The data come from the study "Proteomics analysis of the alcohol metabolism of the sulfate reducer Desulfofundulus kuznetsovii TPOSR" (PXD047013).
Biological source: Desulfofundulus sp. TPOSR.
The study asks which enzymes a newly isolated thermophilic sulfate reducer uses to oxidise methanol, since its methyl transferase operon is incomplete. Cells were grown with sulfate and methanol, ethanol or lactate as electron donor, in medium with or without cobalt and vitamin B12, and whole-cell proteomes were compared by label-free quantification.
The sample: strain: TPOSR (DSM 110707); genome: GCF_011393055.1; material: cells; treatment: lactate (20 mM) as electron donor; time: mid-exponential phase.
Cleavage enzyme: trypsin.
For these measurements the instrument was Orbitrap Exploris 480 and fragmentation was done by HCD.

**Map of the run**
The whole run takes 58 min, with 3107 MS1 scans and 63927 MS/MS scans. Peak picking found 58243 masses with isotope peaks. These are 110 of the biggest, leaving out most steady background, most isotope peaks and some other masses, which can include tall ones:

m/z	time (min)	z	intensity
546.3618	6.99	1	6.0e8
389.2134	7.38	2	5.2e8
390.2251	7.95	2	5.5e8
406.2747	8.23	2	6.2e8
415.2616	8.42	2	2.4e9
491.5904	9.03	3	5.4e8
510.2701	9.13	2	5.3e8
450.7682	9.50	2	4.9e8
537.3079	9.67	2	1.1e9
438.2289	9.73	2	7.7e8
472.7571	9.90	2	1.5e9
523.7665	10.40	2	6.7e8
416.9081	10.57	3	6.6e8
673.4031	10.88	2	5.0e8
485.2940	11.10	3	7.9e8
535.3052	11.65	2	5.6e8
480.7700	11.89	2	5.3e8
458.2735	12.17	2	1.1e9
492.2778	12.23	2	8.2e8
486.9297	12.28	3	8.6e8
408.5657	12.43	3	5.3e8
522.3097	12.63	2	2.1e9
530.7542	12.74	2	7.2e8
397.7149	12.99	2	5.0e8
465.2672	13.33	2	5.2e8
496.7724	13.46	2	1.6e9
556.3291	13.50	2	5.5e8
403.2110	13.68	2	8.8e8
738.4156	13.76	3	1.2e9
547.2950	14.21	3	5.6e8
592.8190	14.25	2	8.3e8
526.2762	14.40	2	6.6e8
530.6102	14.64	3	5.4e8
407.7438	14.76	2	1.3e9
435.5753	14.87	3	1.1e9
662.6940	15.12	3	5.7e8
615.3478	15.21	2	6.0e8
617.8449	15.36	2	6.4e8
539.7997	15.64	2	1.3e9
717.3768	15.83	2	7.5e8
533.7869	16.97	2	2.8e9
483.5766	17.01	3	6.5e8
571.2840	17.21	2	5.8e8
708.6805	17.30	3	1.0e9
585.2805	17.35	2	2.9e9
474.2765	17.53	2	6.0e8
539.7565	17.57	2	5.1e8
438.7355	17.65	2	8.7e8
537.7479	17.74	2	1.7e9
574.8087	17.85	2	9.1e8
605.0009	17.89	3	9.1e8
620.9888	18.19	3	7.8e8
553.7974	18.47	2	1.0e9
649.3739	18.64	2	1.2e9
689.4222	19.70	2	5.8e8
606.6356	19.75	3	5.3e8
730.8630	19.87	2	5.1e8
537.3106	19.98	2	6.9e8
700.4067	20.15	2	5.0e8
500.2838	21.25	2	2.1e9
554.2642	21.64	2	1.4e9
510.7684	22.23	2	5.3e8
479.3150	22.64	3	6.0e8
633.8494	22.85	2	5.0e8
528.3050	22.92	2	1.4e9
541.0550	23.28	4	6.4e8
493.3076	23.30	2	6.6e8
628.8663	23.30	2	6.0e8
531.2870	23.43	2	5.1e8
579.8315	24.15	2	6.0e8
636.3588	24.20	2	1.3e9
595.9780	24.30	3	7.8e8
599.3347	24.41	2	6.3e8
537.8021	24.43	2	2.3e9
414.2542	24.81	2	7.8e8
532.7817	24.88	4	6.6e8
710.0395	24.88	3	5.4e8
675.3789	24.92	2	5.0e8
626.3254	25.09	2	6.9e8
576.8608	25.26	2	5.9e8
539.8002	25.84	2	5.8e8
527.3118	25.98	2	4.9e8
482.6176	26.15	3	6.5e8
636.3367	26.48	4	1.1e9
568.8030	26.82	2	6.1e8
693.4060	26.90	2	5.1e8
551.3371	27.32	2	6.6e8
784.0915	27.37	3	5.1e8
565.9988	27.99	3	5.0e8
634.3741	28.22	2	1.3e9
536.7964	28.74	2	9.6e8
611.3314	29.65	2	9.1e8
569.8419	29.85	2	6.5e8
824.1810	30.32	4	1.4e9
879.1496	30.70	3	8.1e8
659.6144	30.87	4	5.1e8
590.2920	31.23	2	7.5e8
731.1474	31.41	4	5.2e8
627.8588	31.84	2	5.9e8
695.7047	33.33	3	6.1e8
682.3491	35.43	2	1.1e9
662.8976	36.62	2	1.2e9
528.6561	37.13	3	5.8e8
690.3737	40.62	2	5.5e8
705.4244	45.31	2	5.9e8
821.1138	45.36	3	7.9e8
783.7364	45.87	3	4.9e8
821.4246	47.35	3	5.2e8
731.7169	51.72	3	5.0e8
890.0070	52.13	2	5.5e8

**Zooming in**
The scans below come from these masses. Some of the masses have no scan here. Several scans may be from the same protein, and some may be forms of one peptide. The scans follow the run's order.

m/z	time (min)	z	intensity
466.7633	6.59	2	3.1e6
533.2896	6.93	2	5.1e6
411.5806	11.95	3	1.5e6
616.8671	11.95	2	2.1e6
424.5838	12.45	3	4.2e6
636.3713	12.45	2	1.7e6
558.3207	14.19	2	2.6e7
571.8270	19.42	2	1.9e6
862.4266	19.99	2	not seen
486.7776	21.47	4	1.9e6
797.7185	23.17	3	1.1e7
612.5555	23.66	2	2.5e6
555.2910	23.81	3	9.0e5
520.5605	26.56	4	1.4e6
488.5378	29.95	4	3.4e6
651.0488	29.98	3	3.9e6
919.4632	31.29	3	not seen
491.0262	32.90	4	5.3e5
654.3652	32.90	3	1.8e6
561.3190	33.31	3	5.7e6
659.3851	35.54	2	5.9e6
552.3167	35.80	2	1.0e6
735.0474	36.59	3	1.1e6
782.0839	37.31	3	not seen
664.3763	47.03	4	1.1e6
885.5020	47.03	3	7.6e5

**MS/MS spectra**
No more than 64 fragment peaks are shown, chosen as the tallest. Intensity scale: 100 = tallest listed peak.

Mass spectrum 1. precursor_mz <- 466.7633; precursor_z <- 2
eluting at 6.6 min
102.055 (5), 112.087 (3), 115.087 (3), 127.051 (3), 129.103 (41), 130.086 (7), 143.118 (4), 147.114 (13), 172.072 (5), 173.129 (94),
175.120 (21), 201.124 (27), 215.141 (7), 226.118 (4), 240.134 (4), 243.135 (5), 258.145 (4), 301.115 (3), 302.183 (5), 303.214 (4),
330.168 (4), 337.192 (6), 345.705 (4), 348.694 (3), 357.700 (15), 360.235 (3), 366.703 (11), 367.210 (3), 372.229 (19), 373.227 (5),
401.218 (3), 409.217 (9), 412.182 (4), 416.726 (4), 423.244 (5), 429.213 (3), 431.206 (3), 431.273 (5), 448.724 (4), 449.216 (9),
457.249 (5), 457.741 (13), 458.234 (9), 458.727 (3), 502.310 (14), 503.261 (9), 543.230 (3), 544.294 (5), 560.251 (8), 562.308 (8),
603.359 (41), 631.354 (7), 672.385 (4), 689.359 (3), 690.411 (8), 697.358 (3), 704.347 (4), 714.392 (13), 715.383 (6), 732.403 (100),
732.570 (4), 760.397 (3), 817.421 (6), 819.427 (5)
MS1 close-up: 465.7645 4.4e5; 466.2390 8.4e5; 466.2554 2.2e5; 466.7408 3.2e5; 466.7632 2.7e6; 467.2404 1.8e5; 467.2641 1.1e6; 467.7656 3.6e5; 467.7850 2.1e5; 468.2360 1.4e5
Identified fragments:
- 175.120: y1+ +R
- 303.214: y2+ +K
- 431.273: y3+ +Q
- 502.310: y4+ +A
- 603.359: y5+ +T
- 302.183: y5++
- 732.403: y6+ +E
- 366.703: y6++
- 423.244: y7++ +I
- 201.124: b2+ +SI
- 330.168: b3+ +E
- 714.392: y6-H2O+
- 715.383: y6-NH3+
- 357.700: y6-H2O++
- 173.129: a2+
- 215.141: IE-CO internal
- 243.135: IE internal
- 102.055: immonium E
- 112.087: immonium R-NH3
Interpretation: SIETAQKR
Certainty: confident

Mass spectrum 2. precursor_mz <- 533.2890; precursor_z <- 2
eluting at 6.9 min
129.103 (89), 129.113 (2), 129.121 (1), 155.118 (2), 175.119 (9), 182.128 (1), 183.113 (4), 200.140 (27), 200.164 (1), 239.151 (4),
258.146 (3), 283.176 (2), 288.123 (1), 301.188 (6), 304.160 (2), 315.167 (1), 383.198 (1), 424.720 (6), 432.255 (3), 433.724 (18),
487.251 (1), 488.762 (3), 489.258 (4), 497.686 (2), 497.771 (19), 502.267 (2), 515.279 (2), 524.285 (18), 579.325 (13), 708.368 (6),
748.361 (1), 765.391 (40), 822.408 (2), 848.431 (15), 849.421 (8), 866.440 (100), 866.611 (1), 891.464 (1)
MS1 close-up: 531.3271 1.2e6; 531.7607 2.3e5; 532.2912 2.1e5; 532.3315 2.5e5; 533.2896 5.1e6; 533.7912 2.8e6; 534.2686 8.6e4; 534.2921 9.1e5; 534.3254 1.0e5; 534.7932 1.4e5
Identified fragments:
- 175.119: y1+ +R
- 304.160: y2+ +E
- 432.255: y3+ +K
- 579.325: y4+ +F
- 708.368: y5+ +E
- 765.391: y6+ +G
- 383.198: y6++
- 866.440: y7+ +T
- 433.724: y7++
- 497.771: y8++ +K
- 200.140: b2+ +AK
- 301.188: b3+ +T
- 487.251: b5+ +GE
- 891.464: b8+ +FKE
- 748.361: y6-NH3+
- 848.431: y7-H2O+
- 849.421: y7-NH3+
- 424.720: y7-H2O++
- 488.762: y8-H2O++
- 489.258: y8-NH3++
- 182.128: b2-H2O+
- 183.113: b2-NH3+
- 283.176: b3-H2O+
- 524.285: prec-H2O++
- 258.146: KE internal
- 129.113: immonium R
Interpretation: AKTGEFKER
Certainty: confident

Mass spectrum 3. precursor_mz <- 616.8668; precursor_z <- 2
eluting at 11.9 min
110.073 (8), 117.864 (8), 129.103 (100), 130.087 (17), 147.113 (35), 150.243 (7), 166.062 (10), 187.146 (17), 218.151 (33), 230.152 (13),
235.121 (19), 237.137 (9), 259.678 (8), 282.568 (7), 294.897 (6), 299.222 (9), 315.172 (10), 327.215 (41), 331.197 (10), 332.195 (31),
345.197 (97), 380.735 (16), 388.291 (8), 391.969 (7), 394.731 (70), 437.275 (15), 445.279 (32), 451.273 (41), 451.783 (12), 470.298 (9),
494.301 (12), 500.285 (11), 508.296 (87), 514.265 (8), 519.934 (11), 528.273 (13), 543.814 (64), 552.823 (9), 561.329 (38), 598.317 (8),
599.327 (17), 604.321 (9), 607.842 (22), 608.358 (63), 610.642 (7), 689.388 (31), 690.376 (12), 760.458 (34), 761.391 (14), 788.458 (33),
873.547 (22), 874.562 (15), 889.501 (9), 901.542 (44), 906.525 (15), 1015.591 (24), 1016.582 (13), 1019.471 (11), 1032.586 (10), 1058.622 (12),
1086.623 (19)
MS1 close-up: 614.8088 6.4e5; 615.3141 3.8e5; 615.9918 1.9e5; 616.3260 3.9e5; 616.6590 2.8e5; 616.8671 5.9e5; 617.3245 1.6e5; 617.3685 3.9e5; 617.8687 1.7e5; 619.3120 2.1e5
Identified fragments:
- 147.113: y1+ +K
- 218.151: y2+ +A
- 332.195: y3+ +N
- 445.279: y4+ +L
- 906.525: y8+
- 327.215: b3+ +RGI
- 561.329: b5+ +PH
- 689.388: b6+ +Q
- 345.197: b6++
- 788.458: b7+ +V
- 394.731: b7++
- 901.542: b8+ +L
- 451.273: b8++
- 1015.591: b9+ +N
- 508.296: b9++
- 1086.623: b10+ +A
- 543.814: b10++
- 129.103: y1-H2O+
- 130.087: y1-NH3+
- 315.172: y3-NH3+
- 889.501: y8-NH3+
- 299.222: a3+
- 760.458: a7+
- 873.547: a8+
- 1058.622: a10+
- 608.358: prec-NH3++
- 235.121: PH internal
- 110.073: immonium H
Interpretation: RGIPHQVLNAK
Certainty: confident

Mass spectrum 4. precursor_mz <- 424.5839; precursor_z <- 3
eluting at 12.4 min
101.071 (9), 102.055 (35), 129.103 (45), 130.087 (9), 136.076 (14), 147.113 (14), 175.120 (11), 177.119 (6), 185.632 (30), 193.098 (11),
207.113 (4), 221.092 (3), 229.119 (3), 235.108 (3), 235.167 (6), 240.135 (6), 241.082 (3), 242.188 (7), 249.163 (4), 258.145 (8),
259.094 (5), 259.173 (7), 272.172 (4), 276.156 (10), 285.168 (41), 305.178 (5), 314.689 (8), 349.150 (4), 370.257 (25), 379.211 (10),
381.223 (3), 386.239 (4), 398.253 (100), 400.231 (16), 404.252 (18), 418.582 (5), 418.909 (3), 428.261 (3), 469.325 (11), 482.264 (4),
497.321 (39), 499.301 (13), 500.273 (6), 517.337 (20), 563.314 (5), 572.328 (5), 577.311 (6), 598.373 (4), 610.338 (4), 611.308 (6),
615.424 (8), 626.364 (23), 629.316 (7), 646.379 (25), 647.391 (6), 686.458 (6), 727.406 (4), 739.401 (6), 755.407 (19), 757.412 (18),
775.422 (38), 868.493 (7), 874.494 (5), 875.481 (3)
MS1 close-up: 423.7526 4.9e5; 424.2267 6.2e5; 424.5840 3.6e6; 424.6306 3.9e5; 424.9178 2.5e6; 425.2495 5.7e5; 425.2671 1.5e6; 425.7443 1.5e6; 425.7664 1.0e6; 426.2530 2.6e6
Identified fragments:
- 147.113: y1+ +K
- 276.156: y2+ +E
- 404.252: y3+ +K
- 517.337: y4+ +L
- 259.173: y4++
- 646.379: y5+ +E
- 775.422: y6+ +E
- 874.494: y7+ +V
- 285.168: b2+ +RQ
- 398.253: b3+ +I
- 497.321: b4+ +V
- 249.163: b4++
- 626.364: b5+ +E
- 755.407: b6+ +E
- 868.493: b7+ +L
- 563.314: b9++ +KE
- 129.103: y1-H2O+
- 130.087: y1-NH3+
- 258.145: y2-H2O+
- 386.239: y3-H2O+
- 314.689: y5-H2O++
- 757.412: y6-H2O+
- 379.211: y6-H2O++
- 381.223: b3-NH3+
- 370.257: a3+
- 469.325: a4+
- 598.373: a5+
- 418.582: prec-H2O+++
- 418.909: prec-NH3+++
- 229.119: VE internal
- 241.082: EE-H2O internal
- 242.188: LK internal
- 259.094: EE internal
- 500.273: EELK internal
- 101.071: immonium Q
- 102.055: immonium E
Interpretation: RQIVEELKEK
Certainty: confident

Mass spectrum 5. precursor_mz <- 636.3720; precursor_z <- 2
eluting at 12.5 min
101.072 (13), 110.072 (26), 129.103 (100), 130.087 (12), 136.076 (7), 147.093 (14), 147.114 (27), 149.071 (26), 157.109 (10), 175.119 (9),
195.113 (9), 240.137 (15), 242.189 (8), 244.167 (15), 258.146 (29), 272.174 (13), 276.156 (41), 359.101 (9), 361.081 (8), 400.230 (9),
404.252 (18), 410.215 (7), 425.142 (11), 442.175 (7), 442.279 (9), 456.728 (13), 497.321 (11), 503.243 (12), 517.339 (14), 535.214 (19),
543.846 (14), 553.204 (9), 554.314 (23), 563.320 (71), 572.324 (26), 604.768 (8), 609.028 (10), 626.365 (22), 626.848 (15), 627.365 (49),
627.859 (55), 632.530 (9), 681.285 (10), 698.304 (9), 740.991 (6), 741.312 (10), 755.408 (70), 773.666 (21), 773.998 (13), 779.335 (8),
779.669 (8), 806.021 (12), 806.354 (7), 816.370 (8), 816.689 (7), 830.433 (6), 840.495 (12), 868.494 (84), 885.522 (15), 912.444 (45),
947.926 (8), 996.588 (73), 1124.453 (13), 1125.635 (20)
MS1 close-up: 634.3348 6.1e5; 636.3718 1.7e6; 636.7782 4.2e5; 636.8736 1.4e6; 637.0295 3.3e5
The same neutral mass as scan 4, at another charge and at about the same time. Shared peaks include scan 4's b5+, b6+, b7+, b9++, y1+, y2+, y3+ and y4+.
Identified fragments:
- 147.114: y1+ +K
- 276.156: y2+ +E
- 404.252: y3+ +K
- 517.339: y4+ +L
- 497.321: b4+
- 626.365: b5+ +E
- 755.408: b6+ +E
- 868.494: b7+ +L
- 996.588: b8+ +K
- 1125.635: b9+ +E
- 563.320: b9++
- 129.103: y1-H2O+
- 130.087: y1-NH3+
- 258.146: y2-H2O+
- 554.314: b9-H2O++
- 840.495: a7+
- 627.365: prec-H2O++
- 627.859: prec-NH3++
- 242.189: LK internal
- 101.072: immonium Q
Interpretation: RQIVEELKEK
Certainty: confident

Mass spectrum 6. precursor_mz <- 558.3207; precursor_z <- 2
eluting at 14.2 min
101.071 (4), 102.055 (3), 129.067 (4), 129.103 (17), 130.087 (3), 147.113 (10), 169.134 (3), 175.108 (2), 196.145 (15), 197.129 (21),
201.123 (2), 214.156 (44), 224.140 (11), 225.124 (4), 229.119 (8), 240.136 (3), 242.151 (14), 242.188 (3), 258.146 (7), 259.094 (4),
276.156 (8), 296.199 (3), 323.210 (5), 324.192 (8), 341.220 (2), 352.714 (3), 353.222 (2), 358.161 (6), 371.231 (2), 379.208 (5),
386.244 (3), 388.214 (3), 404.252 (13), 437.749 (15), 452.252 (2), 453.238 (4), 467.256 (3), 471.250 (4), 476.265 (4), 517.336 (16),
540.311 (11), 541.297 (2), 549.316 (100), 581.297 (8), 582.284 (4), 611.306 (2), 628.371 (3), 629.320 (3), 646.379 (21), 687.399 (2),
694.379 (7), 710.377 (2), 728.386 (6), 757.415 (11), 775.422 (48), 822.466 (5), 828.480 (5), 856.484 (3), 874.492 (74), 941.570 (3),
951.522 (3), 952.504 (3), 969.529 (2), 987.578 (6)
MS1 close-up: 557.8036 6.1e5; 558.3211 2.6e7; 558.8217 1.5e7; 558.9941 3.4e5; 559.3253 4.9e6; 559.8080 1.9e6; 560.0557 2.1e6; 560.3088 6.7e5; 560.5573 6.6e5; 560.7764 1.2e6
Relative to scan 5, the neutral mass is about 156.10 Da lighter. Recurring here: that scan's y1+, y2+, y3+ and y4+. Shifted by that mass: that scan's b4+ to 341.220 (b3+ here), b9+ to 969.529 (b8+ here).
Identified fragments:
- 147.113: y1+ +K
- 276.156: y2+ +E
- 404.252: y3+ +K
- 517.336: y4+ +L
- 646.379: y5+ +E
- 775.422: y6+ +E
- 388.214: y6++
- 874.492: y7+ +V
- 437.749: y7++
- 987.578: y8+ +I
- 242.151: b2+ +QI
- 341.220: b3+ +V
- 969.529: b8+
- 129.103: y1-H2O+
- 130.087: y1-NH3+
- 258.146: y2-H2O+
- 386.244: y3-H2O+
- 628.371: y5-H2O+
- 757.415: y6-H2O+
- 379.208: y6-H2O++
- 856.484: y7-H2O+
- 224.140: b2-H2O+
- 225.124: b2-NH3+
- 323.210: b3-H2O+
- 324.192: b3-NH3+
- 452.252: b4-H2O+
- 453.238: b4-NH3+
- 581.297: b5-H2O+
- 582.284: b5-NH3+
- 694.379: b6-H2O+
- 951.522: b8-H2O+
- 952.504: b8-NH3+
- 476.265: b8-H2O++
- 101.071: a1+
- 214.156: a2+
- 549.316: prec-H2O++
- 201.123: VE-CO internal
- 229.119: VE internal
- 242.188: LK internal
- 259.094: EE internal
- 353.222: ELK-H2O internal
- 358.161: VEE internal
- 371.231: ELK internal
- 471.250: IVEE internal
- 102.055: immonium E
Interpretation: QIVEELKEK
Certainty: confident

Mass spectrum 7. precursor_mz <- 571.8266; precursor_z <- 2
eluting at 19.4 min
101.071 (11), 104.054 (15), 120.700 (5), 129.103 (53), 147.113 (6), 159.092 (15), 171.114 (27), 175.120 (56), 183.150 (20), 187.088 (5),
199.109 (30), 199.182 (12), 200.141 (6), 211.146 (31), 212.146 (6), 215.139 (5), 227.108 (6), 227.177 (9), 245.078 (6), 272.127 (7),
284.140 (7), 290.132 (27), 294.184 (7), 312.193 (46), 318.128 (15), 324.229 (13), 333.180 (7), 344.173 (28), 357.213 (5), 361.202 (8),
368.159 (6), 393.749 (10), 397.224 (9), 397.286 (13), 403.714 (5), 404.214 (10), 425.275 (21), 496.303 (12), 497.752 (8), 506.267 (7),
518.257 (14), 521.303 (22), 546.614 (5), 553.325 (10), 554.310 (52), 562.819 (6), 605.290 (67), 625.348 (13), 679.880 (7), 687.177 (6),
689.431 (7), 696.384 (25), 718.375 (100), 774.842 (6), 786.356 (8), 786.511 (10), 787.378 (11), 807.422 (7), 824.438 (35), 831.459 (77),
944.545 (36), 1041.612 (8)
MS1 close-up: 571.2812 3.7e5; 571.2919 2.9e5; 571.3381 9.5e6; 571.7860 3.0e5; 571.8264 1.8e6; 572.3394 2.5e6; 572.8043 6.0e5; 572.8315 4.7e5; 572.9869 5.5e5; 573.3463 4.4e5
Identified fragments:
- 147.113: y1+ +K
- 333.180: y3+ +AD
- 518.257: y5+ +GQ
- 605.290: y6+ +S
- 718.375: y7+ +I
- 831.459: y8+ +I
- 944.545: y9+ +L
- 521.303: y10++ +P
- 199.109: b2+ +TP
- 312.193: b3+ +L
- 425.275: b4+ +I
- 129.103: y1-H2O+
- 294.184: b3-H2O+
- 171.114: a2+
- 397.286: a4+
- 562.819: prec-H2O++
- 183.150: PL-CO internal
- 199.182: LI-CO internal
- 211.146: PL internal
- 227.177: LI internal
- 324.229: PLI internal
- 101.071: immonium Q
- 212.146: PL internal isotope
Interpretation: TPLIISGQADK
Certainty: confident
Apparently also in the isolation window: MWQAEAHIR (2+), giving y1+ 175.120, b2+ 318.128, y4+ 496.303, y5+ 625.348, y6+ 696.384, y7+ 824.438

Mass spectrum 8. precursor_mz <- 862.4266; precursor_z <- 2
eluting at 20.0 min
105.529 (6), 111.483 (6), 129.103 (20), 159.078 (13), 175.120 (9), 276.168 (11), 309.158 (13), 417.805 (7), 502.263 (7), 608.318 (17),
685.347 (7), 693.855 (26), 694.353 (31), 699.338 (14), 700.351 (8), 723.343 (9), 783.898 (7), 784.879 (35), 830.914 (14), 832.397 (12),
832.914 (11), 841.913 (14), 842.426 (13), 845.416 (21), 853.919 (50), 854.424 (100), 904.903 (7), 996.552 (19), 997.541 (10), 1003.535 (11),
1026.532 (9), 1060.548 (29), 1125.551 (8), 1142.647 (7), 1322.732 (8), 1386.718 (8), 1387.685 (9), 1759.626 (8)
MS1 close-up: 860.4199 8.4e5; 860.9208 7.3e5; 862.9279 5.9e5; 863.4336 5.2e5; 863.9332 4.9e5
Identified fragments: no ion series assigned
Interpretation: no confident match

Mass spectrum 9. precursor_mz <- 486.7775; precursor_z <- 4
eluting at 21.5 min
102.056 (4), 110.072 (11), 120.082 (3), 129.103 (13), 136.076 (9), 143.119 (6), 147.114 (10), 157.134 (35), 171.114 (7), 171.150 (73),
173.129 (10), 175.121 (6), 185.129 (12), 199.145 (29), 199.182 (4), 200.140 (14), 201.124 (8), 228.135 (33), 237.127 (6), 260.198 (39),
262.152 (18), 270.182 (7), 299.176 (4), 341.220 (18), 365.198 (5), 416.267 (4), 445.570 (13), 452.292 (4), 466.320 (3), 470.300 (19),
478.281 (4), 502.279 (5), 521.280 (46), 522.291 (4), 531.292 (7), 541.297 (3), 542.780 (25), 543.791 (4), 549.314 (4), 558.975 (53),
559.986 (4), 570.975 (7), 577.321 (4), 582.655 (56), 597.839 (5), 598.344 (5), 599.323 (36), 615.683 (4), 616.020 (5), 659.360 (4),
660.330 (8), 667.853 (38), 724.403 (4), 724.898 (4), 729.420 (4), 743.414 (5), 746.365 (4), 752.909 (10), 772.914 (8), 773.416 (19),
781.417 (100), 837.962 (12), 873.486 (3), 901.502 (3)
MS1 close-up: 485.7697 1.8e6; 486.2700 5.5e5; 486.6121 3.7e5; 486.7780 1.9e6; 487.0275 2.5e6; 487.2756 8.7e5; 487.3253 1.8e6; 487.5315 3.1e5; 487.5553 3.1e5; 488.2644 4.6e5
Identified fragments:
- 175.121: y1+ +R
- 262.152: y2+ +S
- 542.780: y9++
- 599.323: y10++ +I
- 667.853: y11++ +H
- 445.570: y11+++
- 724.403: y12++ +L
- 752.909: y13++ +G
- 502.279: y13+++
- 781.417: y14++ +G
- 521.280: y14+++
- 837.962: y15++ +L
- 558.975: y15+++
- 873.486: y16++ +A
- 582.655: y16+++
- 615.683: y17+++ +V
- 199.145: b2+ +VV
- 270.182: b3+ +A
- 171.150: a2+
- 143.119: VA-CO internal
- 157.134: AL-CO internal
- 171.114: VA internal
- 185.129: AL internal
- 228.135: LGG internal
- 341.220: VALG internal
- 102.056: immonium E
- 110.072: immonium H
- 616.020: y17+++ isotope
- 724.898: y12++ isotope
Interpretation: VVALGGLHIIGTERHESR
Certainty: confident

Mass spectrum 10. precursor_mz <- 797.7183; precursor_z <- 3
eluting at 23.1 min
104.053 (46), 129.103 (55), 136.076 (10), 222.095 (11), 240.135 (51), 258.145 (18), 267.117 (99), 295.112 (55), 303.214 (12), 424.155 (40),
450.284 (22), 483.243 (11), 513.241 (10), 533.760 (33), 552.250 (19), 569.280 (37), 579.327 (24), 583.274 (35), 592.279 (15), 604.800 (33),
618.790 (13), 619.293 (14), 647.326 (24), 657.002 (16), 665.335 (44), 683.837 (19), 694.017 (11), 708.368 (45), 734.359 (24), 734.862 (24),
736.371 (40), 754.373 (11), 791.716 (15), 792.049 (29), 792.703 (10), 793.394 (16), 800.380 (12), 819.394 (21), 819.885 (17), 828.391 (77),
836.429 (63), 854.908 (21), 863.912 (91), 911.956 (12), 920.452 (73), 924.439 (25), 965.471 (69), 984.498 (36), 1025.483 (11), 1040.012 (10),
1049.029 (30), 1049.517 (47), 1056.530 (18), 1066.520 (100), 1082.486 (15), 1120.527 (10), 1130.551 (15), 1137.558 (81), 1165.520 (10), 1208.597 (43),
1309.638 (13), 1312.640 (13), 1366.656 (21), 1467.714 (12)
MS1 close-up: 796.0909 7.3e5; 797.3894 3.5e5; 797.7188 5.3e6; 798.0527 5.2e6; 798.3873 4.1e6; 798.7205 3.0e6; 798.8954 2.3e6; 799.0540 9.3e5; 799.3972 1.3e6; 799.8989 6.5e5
Identified fragments:
- 303.214: y2+ +RK
- 450.284: y3+ +F
- 579.327: y4+ +E
- 708.368: y5+ +E
- 836.429: y6+ +Q
- 965.471: y7+ +E
- 483.243: y7++
- 1066.520: y8+ +T
- 533.760: y8++
- 1137.558: y9+ +A
- 569.280: y9++
- 1208.597: y10+ +A
- 604.800: y10++
- 1309.638: y11+ +T
- 1366.656: y12+ +G
- 683.837: y12++
- 1467.714: y13+ +T
- 734.359: y13++
- 828.391: y15++ +GM
- 863.912: y16++ +A
- 920.452: y17++ +L
- 984.498: y18++ +K
- 1049.029: y19++ +E
- 1130.551: y20++ +Y
- 295.112: b2+ +MY
- 424.155: b3+ +E
- 552.250: b4+ +K
- 665.335: b5+ +L
- 736.371: b6+ +A
- 793.394: b7+ +G
- 924.439: b8+ +M
- 1025.483: b9+ +T
- 513.241: b9++
- 592.279: b11++ +GT
- 129.103: y1-H2O+
- 819.394: y6-NH3+
- 1120.527: y9-NH3+
- 819.885: y15-NH3++
- 854.908: y16-H2O++
- 1040.012: y19-H2O++
- 647.326: b5-H2O+
- 583.274: b11-H2O++
- 618.790: b12-H2O++
- 267.117: a2+
- 791.716: prec-H2O+++
- 792.049: prec-NH3+++
- 240.135: EK-H2O internal
- 258.145: EK internal
- 104.053: immonium M
- 136.076: immonium Y
- 619.293: b12-H2O++ isotope
- 734.862: y13++ isotope
Interpretation: MYEKLAGMTGTAATEQEEFRK
Certainty: confident

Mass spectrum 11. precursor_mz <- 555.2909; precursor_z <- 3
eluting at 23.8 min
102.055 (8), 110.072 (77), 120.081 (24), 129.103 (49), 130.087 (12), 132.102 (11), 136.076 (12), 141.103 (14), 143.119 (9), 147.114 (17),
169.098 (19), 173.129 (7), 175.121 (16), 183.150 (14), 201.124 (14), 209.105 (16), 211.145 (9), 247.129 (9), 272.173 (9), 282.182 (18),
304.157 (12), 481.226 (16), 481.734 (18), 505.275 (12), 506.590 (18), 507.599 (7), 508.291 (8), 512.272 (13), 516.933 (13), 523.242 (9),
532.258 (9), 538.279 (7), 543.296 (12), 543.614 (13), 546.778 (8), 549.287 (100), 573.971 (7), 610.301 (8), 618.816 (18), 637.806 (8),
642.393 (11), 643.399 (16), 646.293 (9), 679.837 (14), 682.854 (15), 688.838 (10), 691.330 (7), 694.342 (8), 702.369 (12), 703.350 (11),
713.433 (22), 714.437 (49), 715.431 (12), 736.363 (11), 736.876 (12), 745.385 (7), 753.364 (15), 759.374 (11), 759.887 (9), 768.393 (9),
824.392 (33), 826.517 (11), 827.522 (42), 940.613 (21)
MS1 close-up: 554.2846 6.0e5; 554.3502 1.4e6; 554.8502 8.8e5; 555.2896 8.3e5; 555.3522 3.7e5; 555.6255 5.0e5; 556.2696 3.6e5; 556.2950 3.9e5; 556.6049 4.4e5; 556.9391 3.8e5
Identified fragments: no ion series assigned
Interpretation: no confident match

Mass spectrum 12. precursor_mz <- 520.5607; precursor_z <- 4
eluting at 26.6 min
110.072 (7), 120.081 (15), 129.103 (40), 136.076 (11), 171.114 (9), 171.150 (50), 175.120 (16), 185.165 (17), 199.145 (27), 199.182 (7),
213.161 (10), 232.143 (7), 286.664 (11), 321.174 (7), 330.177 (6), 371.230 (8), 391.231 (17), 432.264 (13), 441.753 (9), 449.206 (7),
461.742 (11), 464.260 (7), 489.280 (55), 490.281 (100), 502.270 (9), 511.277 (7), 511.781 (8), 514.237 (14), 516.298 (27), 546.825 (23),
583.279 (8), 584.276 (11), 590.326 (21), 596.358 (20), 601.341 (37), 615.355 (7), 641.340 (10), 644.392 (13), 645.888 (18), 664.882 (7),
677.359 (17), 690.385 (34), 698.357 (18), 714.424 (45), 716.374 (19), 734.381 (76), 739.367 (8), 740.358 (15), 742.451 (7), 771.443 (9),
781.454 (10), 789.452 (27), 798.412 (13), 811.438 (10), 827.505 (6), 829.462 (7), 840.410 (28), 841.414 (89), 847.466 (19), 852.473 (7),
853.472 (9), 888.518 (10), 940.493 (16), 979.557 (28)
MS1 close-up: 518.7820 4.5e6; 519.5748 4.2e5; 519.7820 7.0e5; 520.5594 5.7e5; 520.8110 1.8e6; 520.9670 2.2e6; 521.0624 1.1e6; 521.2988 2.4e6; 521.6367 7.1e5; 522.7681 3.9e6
Identified fragments:
- 175.120: y1+ +R
- 516.298: y4+ +PMI
- 644.392: y5+ +K
- 781.454: y6+ +H
- 391.231: y6++
- 441.753: y7++ +T
- 979.557: y8+ +P
- 490.281: y8++
- 546.825: y9++ +I
- 596.358: y10++ +V
- 645.888: y11++ +V
- 690.385: b6+
- 789.452: b7+ +V
- 888.518: b8+ +V
- 771.443: b7-H2O+
- 449.206: YGLD internal
- 110.072: immonium H
- 136.076: immonium Y
Interpretation: KIYGLDVVVIPTHKPMIR
Certainty: confident

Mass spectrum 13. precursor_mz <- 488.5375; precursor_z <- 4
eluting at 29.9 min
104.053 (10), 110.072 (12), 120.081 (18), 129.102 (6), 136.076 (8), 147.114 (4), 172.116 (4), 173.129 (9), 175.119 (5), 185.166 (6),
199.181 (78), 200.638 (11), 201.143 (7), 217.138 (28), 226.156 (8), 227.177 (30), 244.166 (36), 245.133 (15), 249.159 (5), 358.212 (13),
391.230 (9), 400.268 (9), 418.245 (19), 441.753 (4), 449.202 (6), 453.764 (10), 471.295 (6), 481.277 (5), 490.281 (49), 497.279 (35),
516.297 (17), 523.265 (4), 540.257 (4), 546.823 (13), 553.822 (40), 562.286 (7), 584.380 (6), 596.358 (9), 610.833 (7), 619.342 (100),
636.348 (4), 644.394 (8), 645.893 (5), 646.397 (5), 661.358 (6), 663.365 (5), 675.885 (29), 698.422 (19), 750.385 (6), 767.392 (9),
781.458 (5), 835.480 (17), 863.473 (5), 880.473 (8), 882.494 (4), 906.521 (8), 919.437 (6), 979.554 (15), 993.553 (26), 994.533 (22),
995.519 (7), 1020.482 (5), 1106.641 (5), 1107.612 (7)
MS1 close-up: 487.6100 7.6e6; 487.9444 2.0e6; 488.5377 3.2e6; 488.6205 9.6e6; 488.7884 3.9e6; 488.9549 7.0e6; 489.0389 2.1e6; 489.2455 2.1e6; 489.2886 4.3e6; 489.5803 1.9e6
Relative to scan 12, this peptide measures about 128.09 Da lighter. Recurring here: scan 12's y6+, y6++, y7++, y8+, y8++, y9++, y10++ and y11++. Moved by the same mass: that scan's b6+ to 562.286 (b5+ here), b7+ to 661.358 (b6+ here).
Identified fragments:
- 175.119: y1+ +R
- 516.297: y4+ +PMI
- 644.394: y5+ +K
- 781.458: y6+ +H
- 391.230: y6++
- 882.494: y7+ +T
- 441.753: y7++
- 979.554: y8+ +P
- 490.281: y8++
- 546.823: y9++ +I
- 596.358: y10++ +V
- 645.893: y11++ +V
- 562.286: b5+
- 661.358: b6+ +V
- 481.277: y8-H2O++
- 249.159: a2+
- 449.202: YGLD internal
- 104.053: immonium M
- 110.072: immonium H
- 136.076: immonium Y
- 646.397: y11++ isotope
Interpretation: IYGLDVVVIPTHKPMIR
Certainty: confident
Apparently also in the isolation window: LLMLSAHNILNPK (3+), giving y1+ 147.114, b2+ 227.177, y2+ 244.166, y3+ 358.212, y4+ 471.295, y5+ 584.380, y6+ 698.422, y7+ 835.480, b8+ 880.473, y8+ 906.521, b9+ 993.553, b10+ 1106.641

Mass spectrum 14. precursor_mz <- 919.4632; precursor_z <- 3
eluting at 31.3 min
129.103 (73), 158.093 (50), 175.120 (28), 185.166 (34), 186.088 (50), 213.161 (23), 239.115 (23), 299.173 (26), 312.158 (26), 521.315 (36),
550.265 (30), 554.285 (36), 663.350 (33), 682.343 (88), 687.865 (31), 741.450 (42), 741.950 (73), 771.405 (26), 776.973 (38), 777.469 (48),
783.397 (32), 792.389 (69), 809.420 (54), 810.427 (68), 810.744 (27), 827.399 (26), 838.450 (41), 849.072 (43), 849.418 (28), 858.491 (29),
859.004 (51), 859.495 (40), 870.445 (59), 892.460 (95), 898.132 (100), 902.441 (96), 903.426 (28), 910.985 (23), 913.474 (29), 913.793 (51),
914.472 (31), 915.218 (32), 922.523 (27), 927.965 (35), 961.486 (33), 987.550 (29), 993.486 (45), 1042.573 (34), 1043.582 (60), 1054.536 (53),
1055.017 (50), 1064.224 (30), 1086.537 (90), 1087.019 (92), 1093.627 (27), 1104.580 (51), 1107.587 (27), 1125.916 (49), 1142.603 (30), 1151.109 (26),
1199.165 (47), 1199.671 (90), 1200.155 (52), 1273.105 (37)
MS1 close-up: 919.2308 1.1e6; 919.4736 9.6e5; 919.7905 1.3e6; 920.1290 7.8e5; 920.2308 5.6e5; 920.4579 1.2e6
Identified fragments:
- 175.120: y1+ +R
- 521.315: y9++
- 687.865: y12++ +AM(+15.99)D
- 870.445: y15++ +HLD
- 927.965: y16++ +D
- 993.486: y17++ +M
- 213.161: b2+ +IV
- 771.405: b6+
- 902.441: b7+ +M
- 158.093: y1-NH3+
- 838.450: y15-CH4SO++
- 961.486: y17-CH4SO++
- 185.166: a2+
- 898.132: prec-CH4SO+++
Interpretation: IVDEKWMDHLDAM(+15.99)DQLREGIGLR
Certainty: fairly confident

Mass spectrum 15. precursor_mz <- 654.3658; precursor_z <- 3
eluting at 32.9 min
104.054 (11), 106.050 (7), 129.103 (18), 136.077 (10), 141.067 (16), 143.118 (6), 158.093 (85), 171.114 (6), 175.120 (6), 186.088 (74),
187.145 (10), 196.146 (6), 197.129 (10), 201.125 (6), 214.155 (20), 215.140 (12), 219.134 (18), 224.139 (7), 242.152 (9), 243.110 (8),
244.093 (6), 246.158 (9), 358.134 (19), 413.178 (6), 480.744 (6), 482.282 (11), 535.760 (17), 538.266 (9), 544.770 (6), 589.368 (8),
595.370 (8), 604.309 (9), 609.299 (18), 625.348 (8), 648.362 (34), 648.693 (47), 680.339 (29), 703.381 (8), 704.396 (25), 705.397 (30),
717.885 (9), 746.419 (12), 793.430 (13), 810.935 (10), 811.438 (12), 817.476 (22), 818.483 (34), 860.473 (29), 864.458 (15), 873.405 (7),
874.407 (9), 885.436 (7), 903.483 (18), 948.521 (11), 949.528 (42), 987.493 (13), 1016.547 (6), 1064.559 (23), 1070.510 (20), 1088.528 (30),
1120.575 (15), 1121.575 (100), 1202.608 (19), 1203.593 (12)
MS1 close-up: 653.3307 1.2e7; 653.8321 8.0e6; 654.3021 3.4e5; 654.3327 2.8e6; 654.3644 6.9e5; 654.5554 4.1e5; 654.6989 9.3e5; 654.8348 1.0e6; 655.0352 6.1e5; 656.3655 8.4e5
Relative to scan 6, this peptide measures about 845.45 Da heavier. The peaks in common include that scan's b2+. Moved by the same mass, divided by the ion's charge: scan 6's y6++ to 810.935 (y14++ here), y7++ to 860.473 (y15++ here).
Identified fragments:
- 175.120: y1+ +R
- 246.158: y2+ +A
- 538.266: y4+ +YE
- 609.299: y5+ +A
- 680.339: y6+ +A
- 793.430: y7+ +L
- 864.458: y8+ +A
- 625.348: y11++ +KEK
- 746.419: y13++ +EL
- 810.935: y14++ +E
- 860.473: y15++ +V
- 242.152: b2+ +QI
- 158.093: y1-NH3+
- 224.139: b2-H2O+
- 214.155: a2+
- 648.362: prec-H2O+++
- 648.693: prec-NH3+++
- 136.077: immonium Y
- 811.438: y14++ isotope
Interpretation: QIVEELKEKALAAYEAR
Certainty: confident

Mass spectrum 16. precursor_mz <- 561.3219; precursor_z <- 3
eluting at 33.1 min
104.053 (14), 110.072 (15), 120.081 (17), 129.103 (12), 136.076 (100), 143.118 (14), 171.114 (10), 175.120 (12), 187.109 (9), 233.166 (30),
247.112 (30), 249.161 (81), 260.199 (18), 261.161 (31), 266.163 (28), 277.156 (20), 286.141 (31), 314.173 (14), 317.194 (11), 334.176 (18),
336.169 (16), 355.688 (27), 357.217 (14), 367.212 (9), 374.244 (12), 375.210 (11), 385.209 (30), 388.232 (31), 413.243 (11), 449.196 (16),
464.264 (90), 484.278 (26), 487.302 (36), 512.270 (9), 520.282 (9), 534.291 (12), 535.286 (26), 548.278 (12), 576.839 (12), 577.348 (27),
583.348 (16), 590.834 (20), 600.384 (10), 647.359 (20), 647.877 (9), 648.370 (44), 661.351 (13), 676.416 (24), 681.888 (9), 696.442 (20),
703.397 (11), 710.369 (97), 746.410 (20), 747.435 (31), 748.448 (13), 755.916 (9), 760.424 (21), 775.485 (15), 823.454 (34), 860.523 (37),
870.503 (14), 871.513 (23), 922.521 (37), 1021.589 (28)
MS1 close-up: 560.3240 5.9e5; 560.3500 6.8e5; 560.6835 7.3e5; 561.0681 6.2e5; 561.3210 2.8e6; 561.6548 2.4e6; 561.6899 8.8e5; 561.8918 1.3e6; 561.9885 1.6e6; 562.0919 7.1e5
Relative to scan 13, this peptide measures about 269.18 Da lighter. Shared peaks include scan 13's b6+. Shifted by that mass, divided by the ion's charge: that scan's y4+ to 247.112 (y2+ here), y5+ to 375.210 (y3+ here), y6+ to 512.270 (y4+ here), y8+ to 710.369 (y6+ here), y8++ to 355.688 (y6++ here).
Identified fragments:
- 247.112: y2+ +PM
- 375.210: y3+ +K
- 512.270: y4+ +H
- 710.369: y6+ +PT
- 355.688: y6++
- 823.454: y7+ +I
- 922.521: y8+ +V
- 1021.589: y9+ +V
- 703.397: y13++
- 277.156: b2+ +IY
- 334.176: b3+ +G
- 661.351: b6+ +LDV
- 760.424: b7+ +V
- 249.161: a2+
- 286.141: GLD internal
- 314.173: DVV internal
- 336.169: PTH internal
- 367.212: THK internal
- 385.209: GLDV internal
- 413.243: DVVV internal
- 464.264: PTHK internal
- 104.053: immonium M
- 110.072: immonium H
- 136.076: immonium Y
Interpretation: IYGLDVVVIPTHKPM
Certainty: confident

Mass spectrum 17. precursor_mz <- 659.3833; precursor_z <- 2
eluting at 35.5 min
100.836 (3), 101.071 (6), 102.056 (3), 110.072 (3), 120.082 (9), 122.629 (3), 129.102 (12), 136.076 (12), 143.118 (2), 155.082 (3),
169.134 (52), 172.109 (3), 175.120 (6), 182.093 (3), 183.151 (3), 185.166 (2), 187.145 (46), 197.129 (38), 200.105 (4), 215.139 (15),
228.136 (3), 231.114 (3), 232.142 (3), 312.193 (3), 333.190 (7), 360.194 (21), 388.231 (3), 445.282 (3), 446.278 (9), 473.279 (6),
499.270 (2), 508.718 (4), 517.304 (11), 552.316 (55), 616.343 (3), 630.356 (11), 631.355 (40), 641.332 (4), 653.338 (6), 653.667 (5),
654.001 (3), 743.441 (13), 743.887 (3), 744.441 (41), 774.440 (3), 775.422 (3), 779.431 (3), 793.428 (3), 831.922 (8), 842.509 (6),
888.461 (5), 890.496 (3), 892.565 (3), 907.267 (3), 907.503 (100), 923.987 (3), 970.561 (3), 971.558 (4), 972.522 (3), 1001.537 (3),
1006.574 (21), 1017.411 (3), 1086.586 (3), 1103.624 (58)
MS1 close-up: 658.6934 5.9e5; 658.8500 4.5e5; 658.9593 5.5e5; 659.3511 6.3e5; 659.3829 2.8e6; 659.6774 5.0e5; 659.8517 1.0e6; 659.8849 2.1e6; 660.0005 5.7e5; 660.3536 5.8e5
Identified fragments:
- 175.120: y1+ +R
- 232.142: y2+ +G
- 333.190: y3+ +T
- 446.278: y4+ +L
- 631.355: y6+ +NA
- 744.441: y7+ +L
- 907.503: y8+ +Y
- 1006.574: y9+ +V
- 1103.624: y10+ +P
- 552.316: y10++
- 215.139: b2+ +TL
- 312.193: b3+ +P
- 197.129: b2-H2O+
- 187.145: a2+
- 228.136: LN internal
- 360.194: PVY internal
- 473.279: LPVY internal
- 136.076: immonium Y
Interpretation: TLPVYLNALTGR
Certainty: confident

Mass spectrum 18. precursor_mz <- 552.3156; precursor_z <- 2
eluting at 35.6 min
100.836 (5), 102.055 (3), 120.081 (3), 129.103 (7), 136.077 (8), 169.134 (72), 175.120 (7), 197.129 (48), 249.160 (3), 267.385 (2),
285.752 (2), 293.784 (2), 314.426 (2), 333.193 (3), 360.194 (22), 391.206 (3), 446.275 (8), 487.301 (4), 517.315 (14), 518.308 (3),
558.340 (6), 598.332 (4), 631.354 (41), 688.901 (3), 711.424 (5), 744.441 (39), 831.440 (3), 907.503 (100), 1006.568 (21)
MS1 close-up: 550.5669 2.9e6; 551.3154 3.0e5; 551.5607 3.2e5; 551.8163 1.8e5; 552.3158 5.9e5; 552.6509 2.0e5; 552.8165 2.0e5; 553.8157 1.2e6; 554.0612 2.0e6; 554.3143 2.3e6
Against scan 17, this peptide measures about 214.14 Da lighter. Recurring here: that scan's y1+, y3+, y4+, y6+, y7+, y8+ and y9+.
Identified fragments:
- 175.120: y1+ +R
- 333.193: y3+ +TG
- 446.275: y4+ +L
- 517.315: y5+ +A
- 631.354: y6+ +N
- 744.441: y7+ +L
- 907.503: y8+ +Y
- 1006.568: y9+ +V
- 197.129: b2+ +PV
- 360.194: b3+ +Y
- 169.134: a2+
- 136.077: immonium Y
Interpretation: PVYLNALTGR
Certainty: confident

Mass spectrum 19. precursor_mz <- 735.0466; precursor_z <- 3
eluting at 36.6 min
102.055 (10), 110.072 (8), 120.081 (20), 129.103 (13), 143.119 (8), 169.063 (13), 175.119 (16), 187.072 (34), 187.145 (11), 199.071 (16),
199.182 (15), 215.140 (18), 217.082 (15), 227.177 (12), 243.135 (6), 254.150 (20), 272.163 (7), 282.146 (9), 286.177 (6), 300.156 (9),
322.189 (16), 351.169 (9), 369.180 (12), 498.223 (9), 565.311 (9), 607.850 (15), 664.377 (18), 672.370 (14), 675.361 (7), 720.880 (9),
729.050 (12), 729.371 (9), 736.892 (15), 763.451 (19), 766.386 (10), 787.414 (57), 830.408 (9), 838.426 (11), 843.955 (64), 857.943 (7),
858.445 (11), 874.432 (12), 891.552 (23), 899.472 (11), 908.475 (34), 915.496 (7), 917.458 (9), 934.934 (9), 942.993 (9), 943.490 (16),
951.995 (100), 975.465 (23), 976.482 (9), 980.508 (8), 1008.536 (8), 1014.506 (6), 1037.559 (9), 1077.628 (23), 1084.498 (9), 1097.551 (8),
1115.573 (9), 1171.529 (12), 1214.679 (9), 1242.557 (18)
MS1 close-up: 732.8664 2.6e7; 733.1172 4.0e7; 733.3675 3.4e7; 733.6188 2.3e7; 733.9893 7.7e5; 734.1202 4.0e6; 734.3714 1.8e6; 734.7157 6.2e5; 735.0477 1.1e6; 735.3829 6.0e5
Identified fragments:
- 175.119: y1+ +R
- 322.189: y2+ +F
- 243.135: y3++ +Y
- 300.156: y4++ +N
- 874.432: y6+ +FQ
- 975.465: y7+ +T
- 830.408: b7+
- 943.490: b8+ +L
- 1014.506: b9+ +A
- 1115.573: b10+ +T
- 1097.551: b10-H2O+
- 915.496: a8+
- 729.050: prec-H2O+++
- 729.371: prec-NH3+++
- 102.055: immonium E
- 120.081: immonium F
Interpretation: VERESQTLATITFQNYFR
Certainty: confident

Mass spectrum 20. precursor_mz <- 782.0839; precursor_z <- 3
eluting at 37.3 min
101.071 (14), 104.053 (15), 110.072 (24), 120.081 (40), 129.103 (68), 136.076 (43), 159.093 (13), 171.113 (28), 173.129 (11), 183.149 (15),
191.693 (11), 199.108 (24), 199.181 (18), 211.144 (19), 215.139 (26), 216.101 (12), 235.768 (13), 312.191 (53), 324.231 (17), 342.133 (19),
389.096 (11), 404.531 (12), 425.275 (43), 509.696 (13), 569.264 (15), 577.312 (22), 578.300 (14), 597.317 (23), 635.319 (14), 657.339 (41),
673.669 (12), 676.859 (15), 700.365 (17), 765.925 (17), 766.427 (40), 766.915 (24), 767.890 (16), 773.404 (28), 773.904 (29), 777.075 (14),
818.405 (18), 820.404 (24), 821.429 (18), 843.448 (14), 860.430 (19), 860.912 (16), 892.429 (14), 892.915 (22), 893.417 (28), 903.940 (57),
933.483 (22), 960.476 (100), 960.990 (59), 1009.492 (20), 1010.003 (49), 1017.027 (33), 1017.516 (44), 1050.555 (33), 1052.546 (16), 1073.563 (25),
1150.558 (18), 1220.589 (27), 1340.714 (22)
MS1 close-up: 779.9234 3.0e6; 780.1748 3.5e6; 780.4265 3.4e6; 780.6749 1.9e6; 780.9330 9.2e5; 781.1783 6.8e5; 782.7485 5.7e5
Against scan 7, this peptide measures about 1201.59 Da heavier. The peaks in common include that scan's b2+, b3+ and b4+.
Identified fragments:
- 657.339: y5+
- 820.404: y6+ +Y
- 933.483: y7+ +L
- 1220.589: y10+ +ATD
- 767.890: y13++ +ADK
- 860.430: y15++ +GQ
- 903.940: y16++ +S
- 960.476: y17++ +I
- 1017.027: y18++ +I
- 1073.563: y19++ +L
- 199.108: b2+ +TP
- 312.191: b3+ +L
- 425.275: b4+ +I
- 171.113: a2+
- 324.231: PLI internal
- 101.071: immonium Q
- 120.081: immonium F
- 136.076: immonium Y
Interpretation: TPLIISGQADKATDLYYTFAR
Certainty: confident

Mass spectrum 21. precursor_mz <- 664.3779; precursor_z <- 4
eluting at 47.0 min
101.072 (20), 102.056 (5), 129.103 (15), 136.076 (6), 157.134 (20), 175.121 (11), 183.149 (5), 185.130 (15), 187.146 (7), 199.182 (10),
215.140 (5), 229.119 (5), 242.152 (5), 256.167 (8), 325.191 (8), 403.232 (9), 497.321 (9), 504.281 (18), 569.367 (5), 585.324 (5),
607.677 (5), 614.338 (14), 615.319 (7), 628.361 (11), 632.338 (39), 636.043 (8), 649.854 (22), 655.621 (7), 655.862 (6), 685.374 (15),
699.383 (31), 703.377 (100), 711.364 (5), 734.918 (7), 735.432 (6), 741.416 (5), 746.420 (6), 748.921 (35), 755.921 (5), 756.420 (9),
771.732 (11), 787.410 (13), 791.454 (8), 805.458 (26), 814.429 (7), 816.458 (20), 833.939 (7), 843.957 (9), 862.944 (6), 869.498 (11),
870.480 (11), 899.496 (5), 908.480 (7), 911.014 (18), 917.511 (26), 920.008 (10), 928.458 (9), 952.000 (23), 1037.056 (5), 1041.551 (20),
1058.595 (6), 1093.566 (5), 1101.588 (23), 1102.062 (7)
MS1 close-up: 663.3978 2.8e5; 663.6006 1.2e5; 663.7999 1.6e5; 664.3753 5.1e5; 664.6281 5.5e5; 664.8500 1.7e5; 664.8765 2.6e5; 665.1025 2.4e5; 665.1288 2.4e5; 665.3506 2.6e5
Identified fragments:
- 175.121: y1+ +R
- 403.232: y3+ +VE
- 504.281: y4+ +T
- 632.338: y5+ +Q
- 703.377: y6+ +A
- 816.458: y7+ +I
- 917.511: y8+ +T
- 497.321: b4+
- 628.361: b5+ +M
- 685.374: b6+ +G
- 814.429: b7+ +E
- 928.458: b8+ +N
- 1041.551: b9+ +L
- 585.324: b10++ +K
- 649.854: b11++ +E
- 699.383: b12++ +V
- 748.921: b13++ +V
- 805.458: b14++ +L
- 869.498: b15++ +Q
- 920.008: b16++ +T
- 614.338: y5-H2O+
- 615.319: y5-NH3+
- 899.496: y8-H2O+
- 734.918: y13-NH3++
- 911.014: b16-H2O++
- 157.134: IA-CO internal
- 185.130: IA internal
- 187.146: TI-CO internal
- 215.140: TI internal
- 229.119: EV internal
- 242.152: LQ internal
- 101.072: immonium Q
- 102.056: immonium E
Interpretation: RQVLMGENLKEVVLQTIAQTVER
Certainty: confident

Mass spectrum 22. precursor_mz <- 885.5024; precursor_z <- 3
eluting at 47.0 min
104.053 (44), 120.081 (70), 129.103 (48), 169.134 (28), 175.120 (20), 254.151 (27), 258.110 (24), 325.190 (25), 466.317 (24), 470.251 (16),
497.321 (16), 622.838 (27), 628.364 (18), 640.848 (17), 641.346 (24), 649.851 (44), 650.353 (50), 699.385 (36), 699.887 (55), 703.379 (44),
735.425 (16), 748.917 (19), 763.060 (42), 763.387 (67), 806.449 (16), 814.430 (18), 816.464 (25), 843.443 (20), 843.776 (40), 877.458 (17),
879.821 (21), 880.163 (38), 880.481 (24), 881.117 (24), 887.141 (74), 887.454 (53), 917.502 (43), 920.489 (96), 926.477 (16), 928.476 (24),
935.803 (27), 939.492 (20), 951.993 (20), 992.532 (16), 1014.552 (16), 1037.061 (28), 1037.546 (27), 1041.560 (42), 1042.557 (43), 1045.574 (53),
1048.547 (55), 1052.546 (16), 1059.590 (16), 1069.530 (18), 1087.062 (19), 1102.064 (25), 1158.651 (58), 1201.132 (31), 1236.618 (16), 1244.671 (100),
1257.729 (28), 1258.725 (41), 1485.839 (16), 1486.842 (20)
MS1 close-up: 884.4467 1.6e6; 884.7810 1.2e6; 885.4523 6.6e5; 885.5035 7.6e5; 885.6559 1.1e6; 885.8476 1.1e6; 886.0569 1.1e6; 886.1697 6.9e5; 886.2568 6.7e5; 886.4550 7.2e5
The same neutral mass as scan 21, in a different charge state and at about the same time. The peaks in common include that scan's b9+, b11++, b12++, b13++, y1+, y6+, y7+ and y8+.
Identified fragments:
- 175.120: y1+ +R
- 703.379: y6+
- 816.464: y7+ +I
- 917.502: y8+ +T
- 1045.574: y9+ +Q
- 1158.651: y10+ +L
- 1257.729: y11+ +V
- 1485.839: y13+ +EV
- 497.321: b4+
- 628.364: b5+ +M
- 814.430: b7+ +GE
- 928.476: b8+ +N
- 1041.560: b9+ +L
- 649.851: b11++ +KE
- 699.385: b12++ +V
- 748.917: b13++ +V
- 640.848: b11-H2O++
- 641.346: b11-NH3++
- 879.821: prec-NH3+++
- 104.053: immonium M
- 650.353: b11++ isotope
- 699.887: b12++ isotope
- 880.163: prec-NH3+++ isotope
- 1042.557: b9+ isotope
- 1258.725: y11+ isotope
- 1486.842: y13+ isotope
Interpretation: RQVLMGENLKEVVLQTIAQTVER
Certainty: fairly confident

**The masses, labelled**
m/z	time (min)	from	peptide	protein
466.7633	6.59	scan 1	SIETAQKR	secA
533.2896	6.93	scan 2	AKTGEFKER	secA
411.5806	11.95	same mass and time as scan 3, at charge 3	RGIPHQVLNAK	secA
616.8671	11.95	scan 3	RGIPHQVLNAK	secA
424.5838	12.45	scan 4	RQIVEELKEK	secA
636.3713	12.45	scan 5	RQIVEELKEK	secA
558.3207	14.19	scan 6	QIVEELKEK	secA
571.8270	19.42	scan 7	TPLIISGQADK	secA
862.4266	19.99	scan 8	no label	-
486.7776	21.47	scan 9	VVALGGLHIIGTERHESR	secA
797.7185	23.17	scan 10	MYEKLAGMTGTAATEQEEFRK	secA
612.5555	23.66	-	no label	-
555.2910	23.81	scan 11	no label	-
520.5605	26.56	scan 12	KIYGLDVVVIPTHKPMIR	secA
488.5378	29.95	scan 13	IYGLDVVVIPTHKPMIR	secA
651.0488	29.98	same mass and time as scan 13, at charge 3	IYGLDVVVIPTHKPMIR	secA
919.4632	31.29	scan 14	IVDEKWMDHLDAM(+15.99)DQLREGIGLR	secA
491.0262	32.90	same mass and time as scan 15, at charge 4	QIVEELKEKALAAYEAR	secA
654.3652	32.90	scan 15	QIVEELKEKALAAYEAR	secA
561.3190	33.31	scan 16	IYGLDVVVIPTHKPM	secA
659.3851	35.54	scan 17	TLPVYLNALTGR	secA
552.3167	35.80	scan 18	PVYLNALTGR	secA
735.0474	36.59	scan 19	VERESQTLATITFQNYFR	secA
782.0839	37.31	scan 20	TPLIISGQADKATDLYYTFAR	secA
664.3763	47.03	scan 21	RQVLMGENLKEVVLQTIAQTVER	secA
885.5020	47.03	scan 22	RQVLMGENLKEVVLQTIAQTVER	secA

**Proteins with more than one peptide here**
- Scans 1, 2, 3, 4, 5, 6, 7, 9, 10, 12, 13, 14, 15, 16, 17, 18, 19, 20, 21 and 22: 18 peptides of Protein translocase subunit SecA (secA, A0A1M6BYY3, Desulfofundulus thermosubterraneus). These scans cover residues 43-51, 111-122, 219-239, 345-400, 452-462, 543-560, 621-628, 659-681, 726-743 and 763-785 of its 879 residues.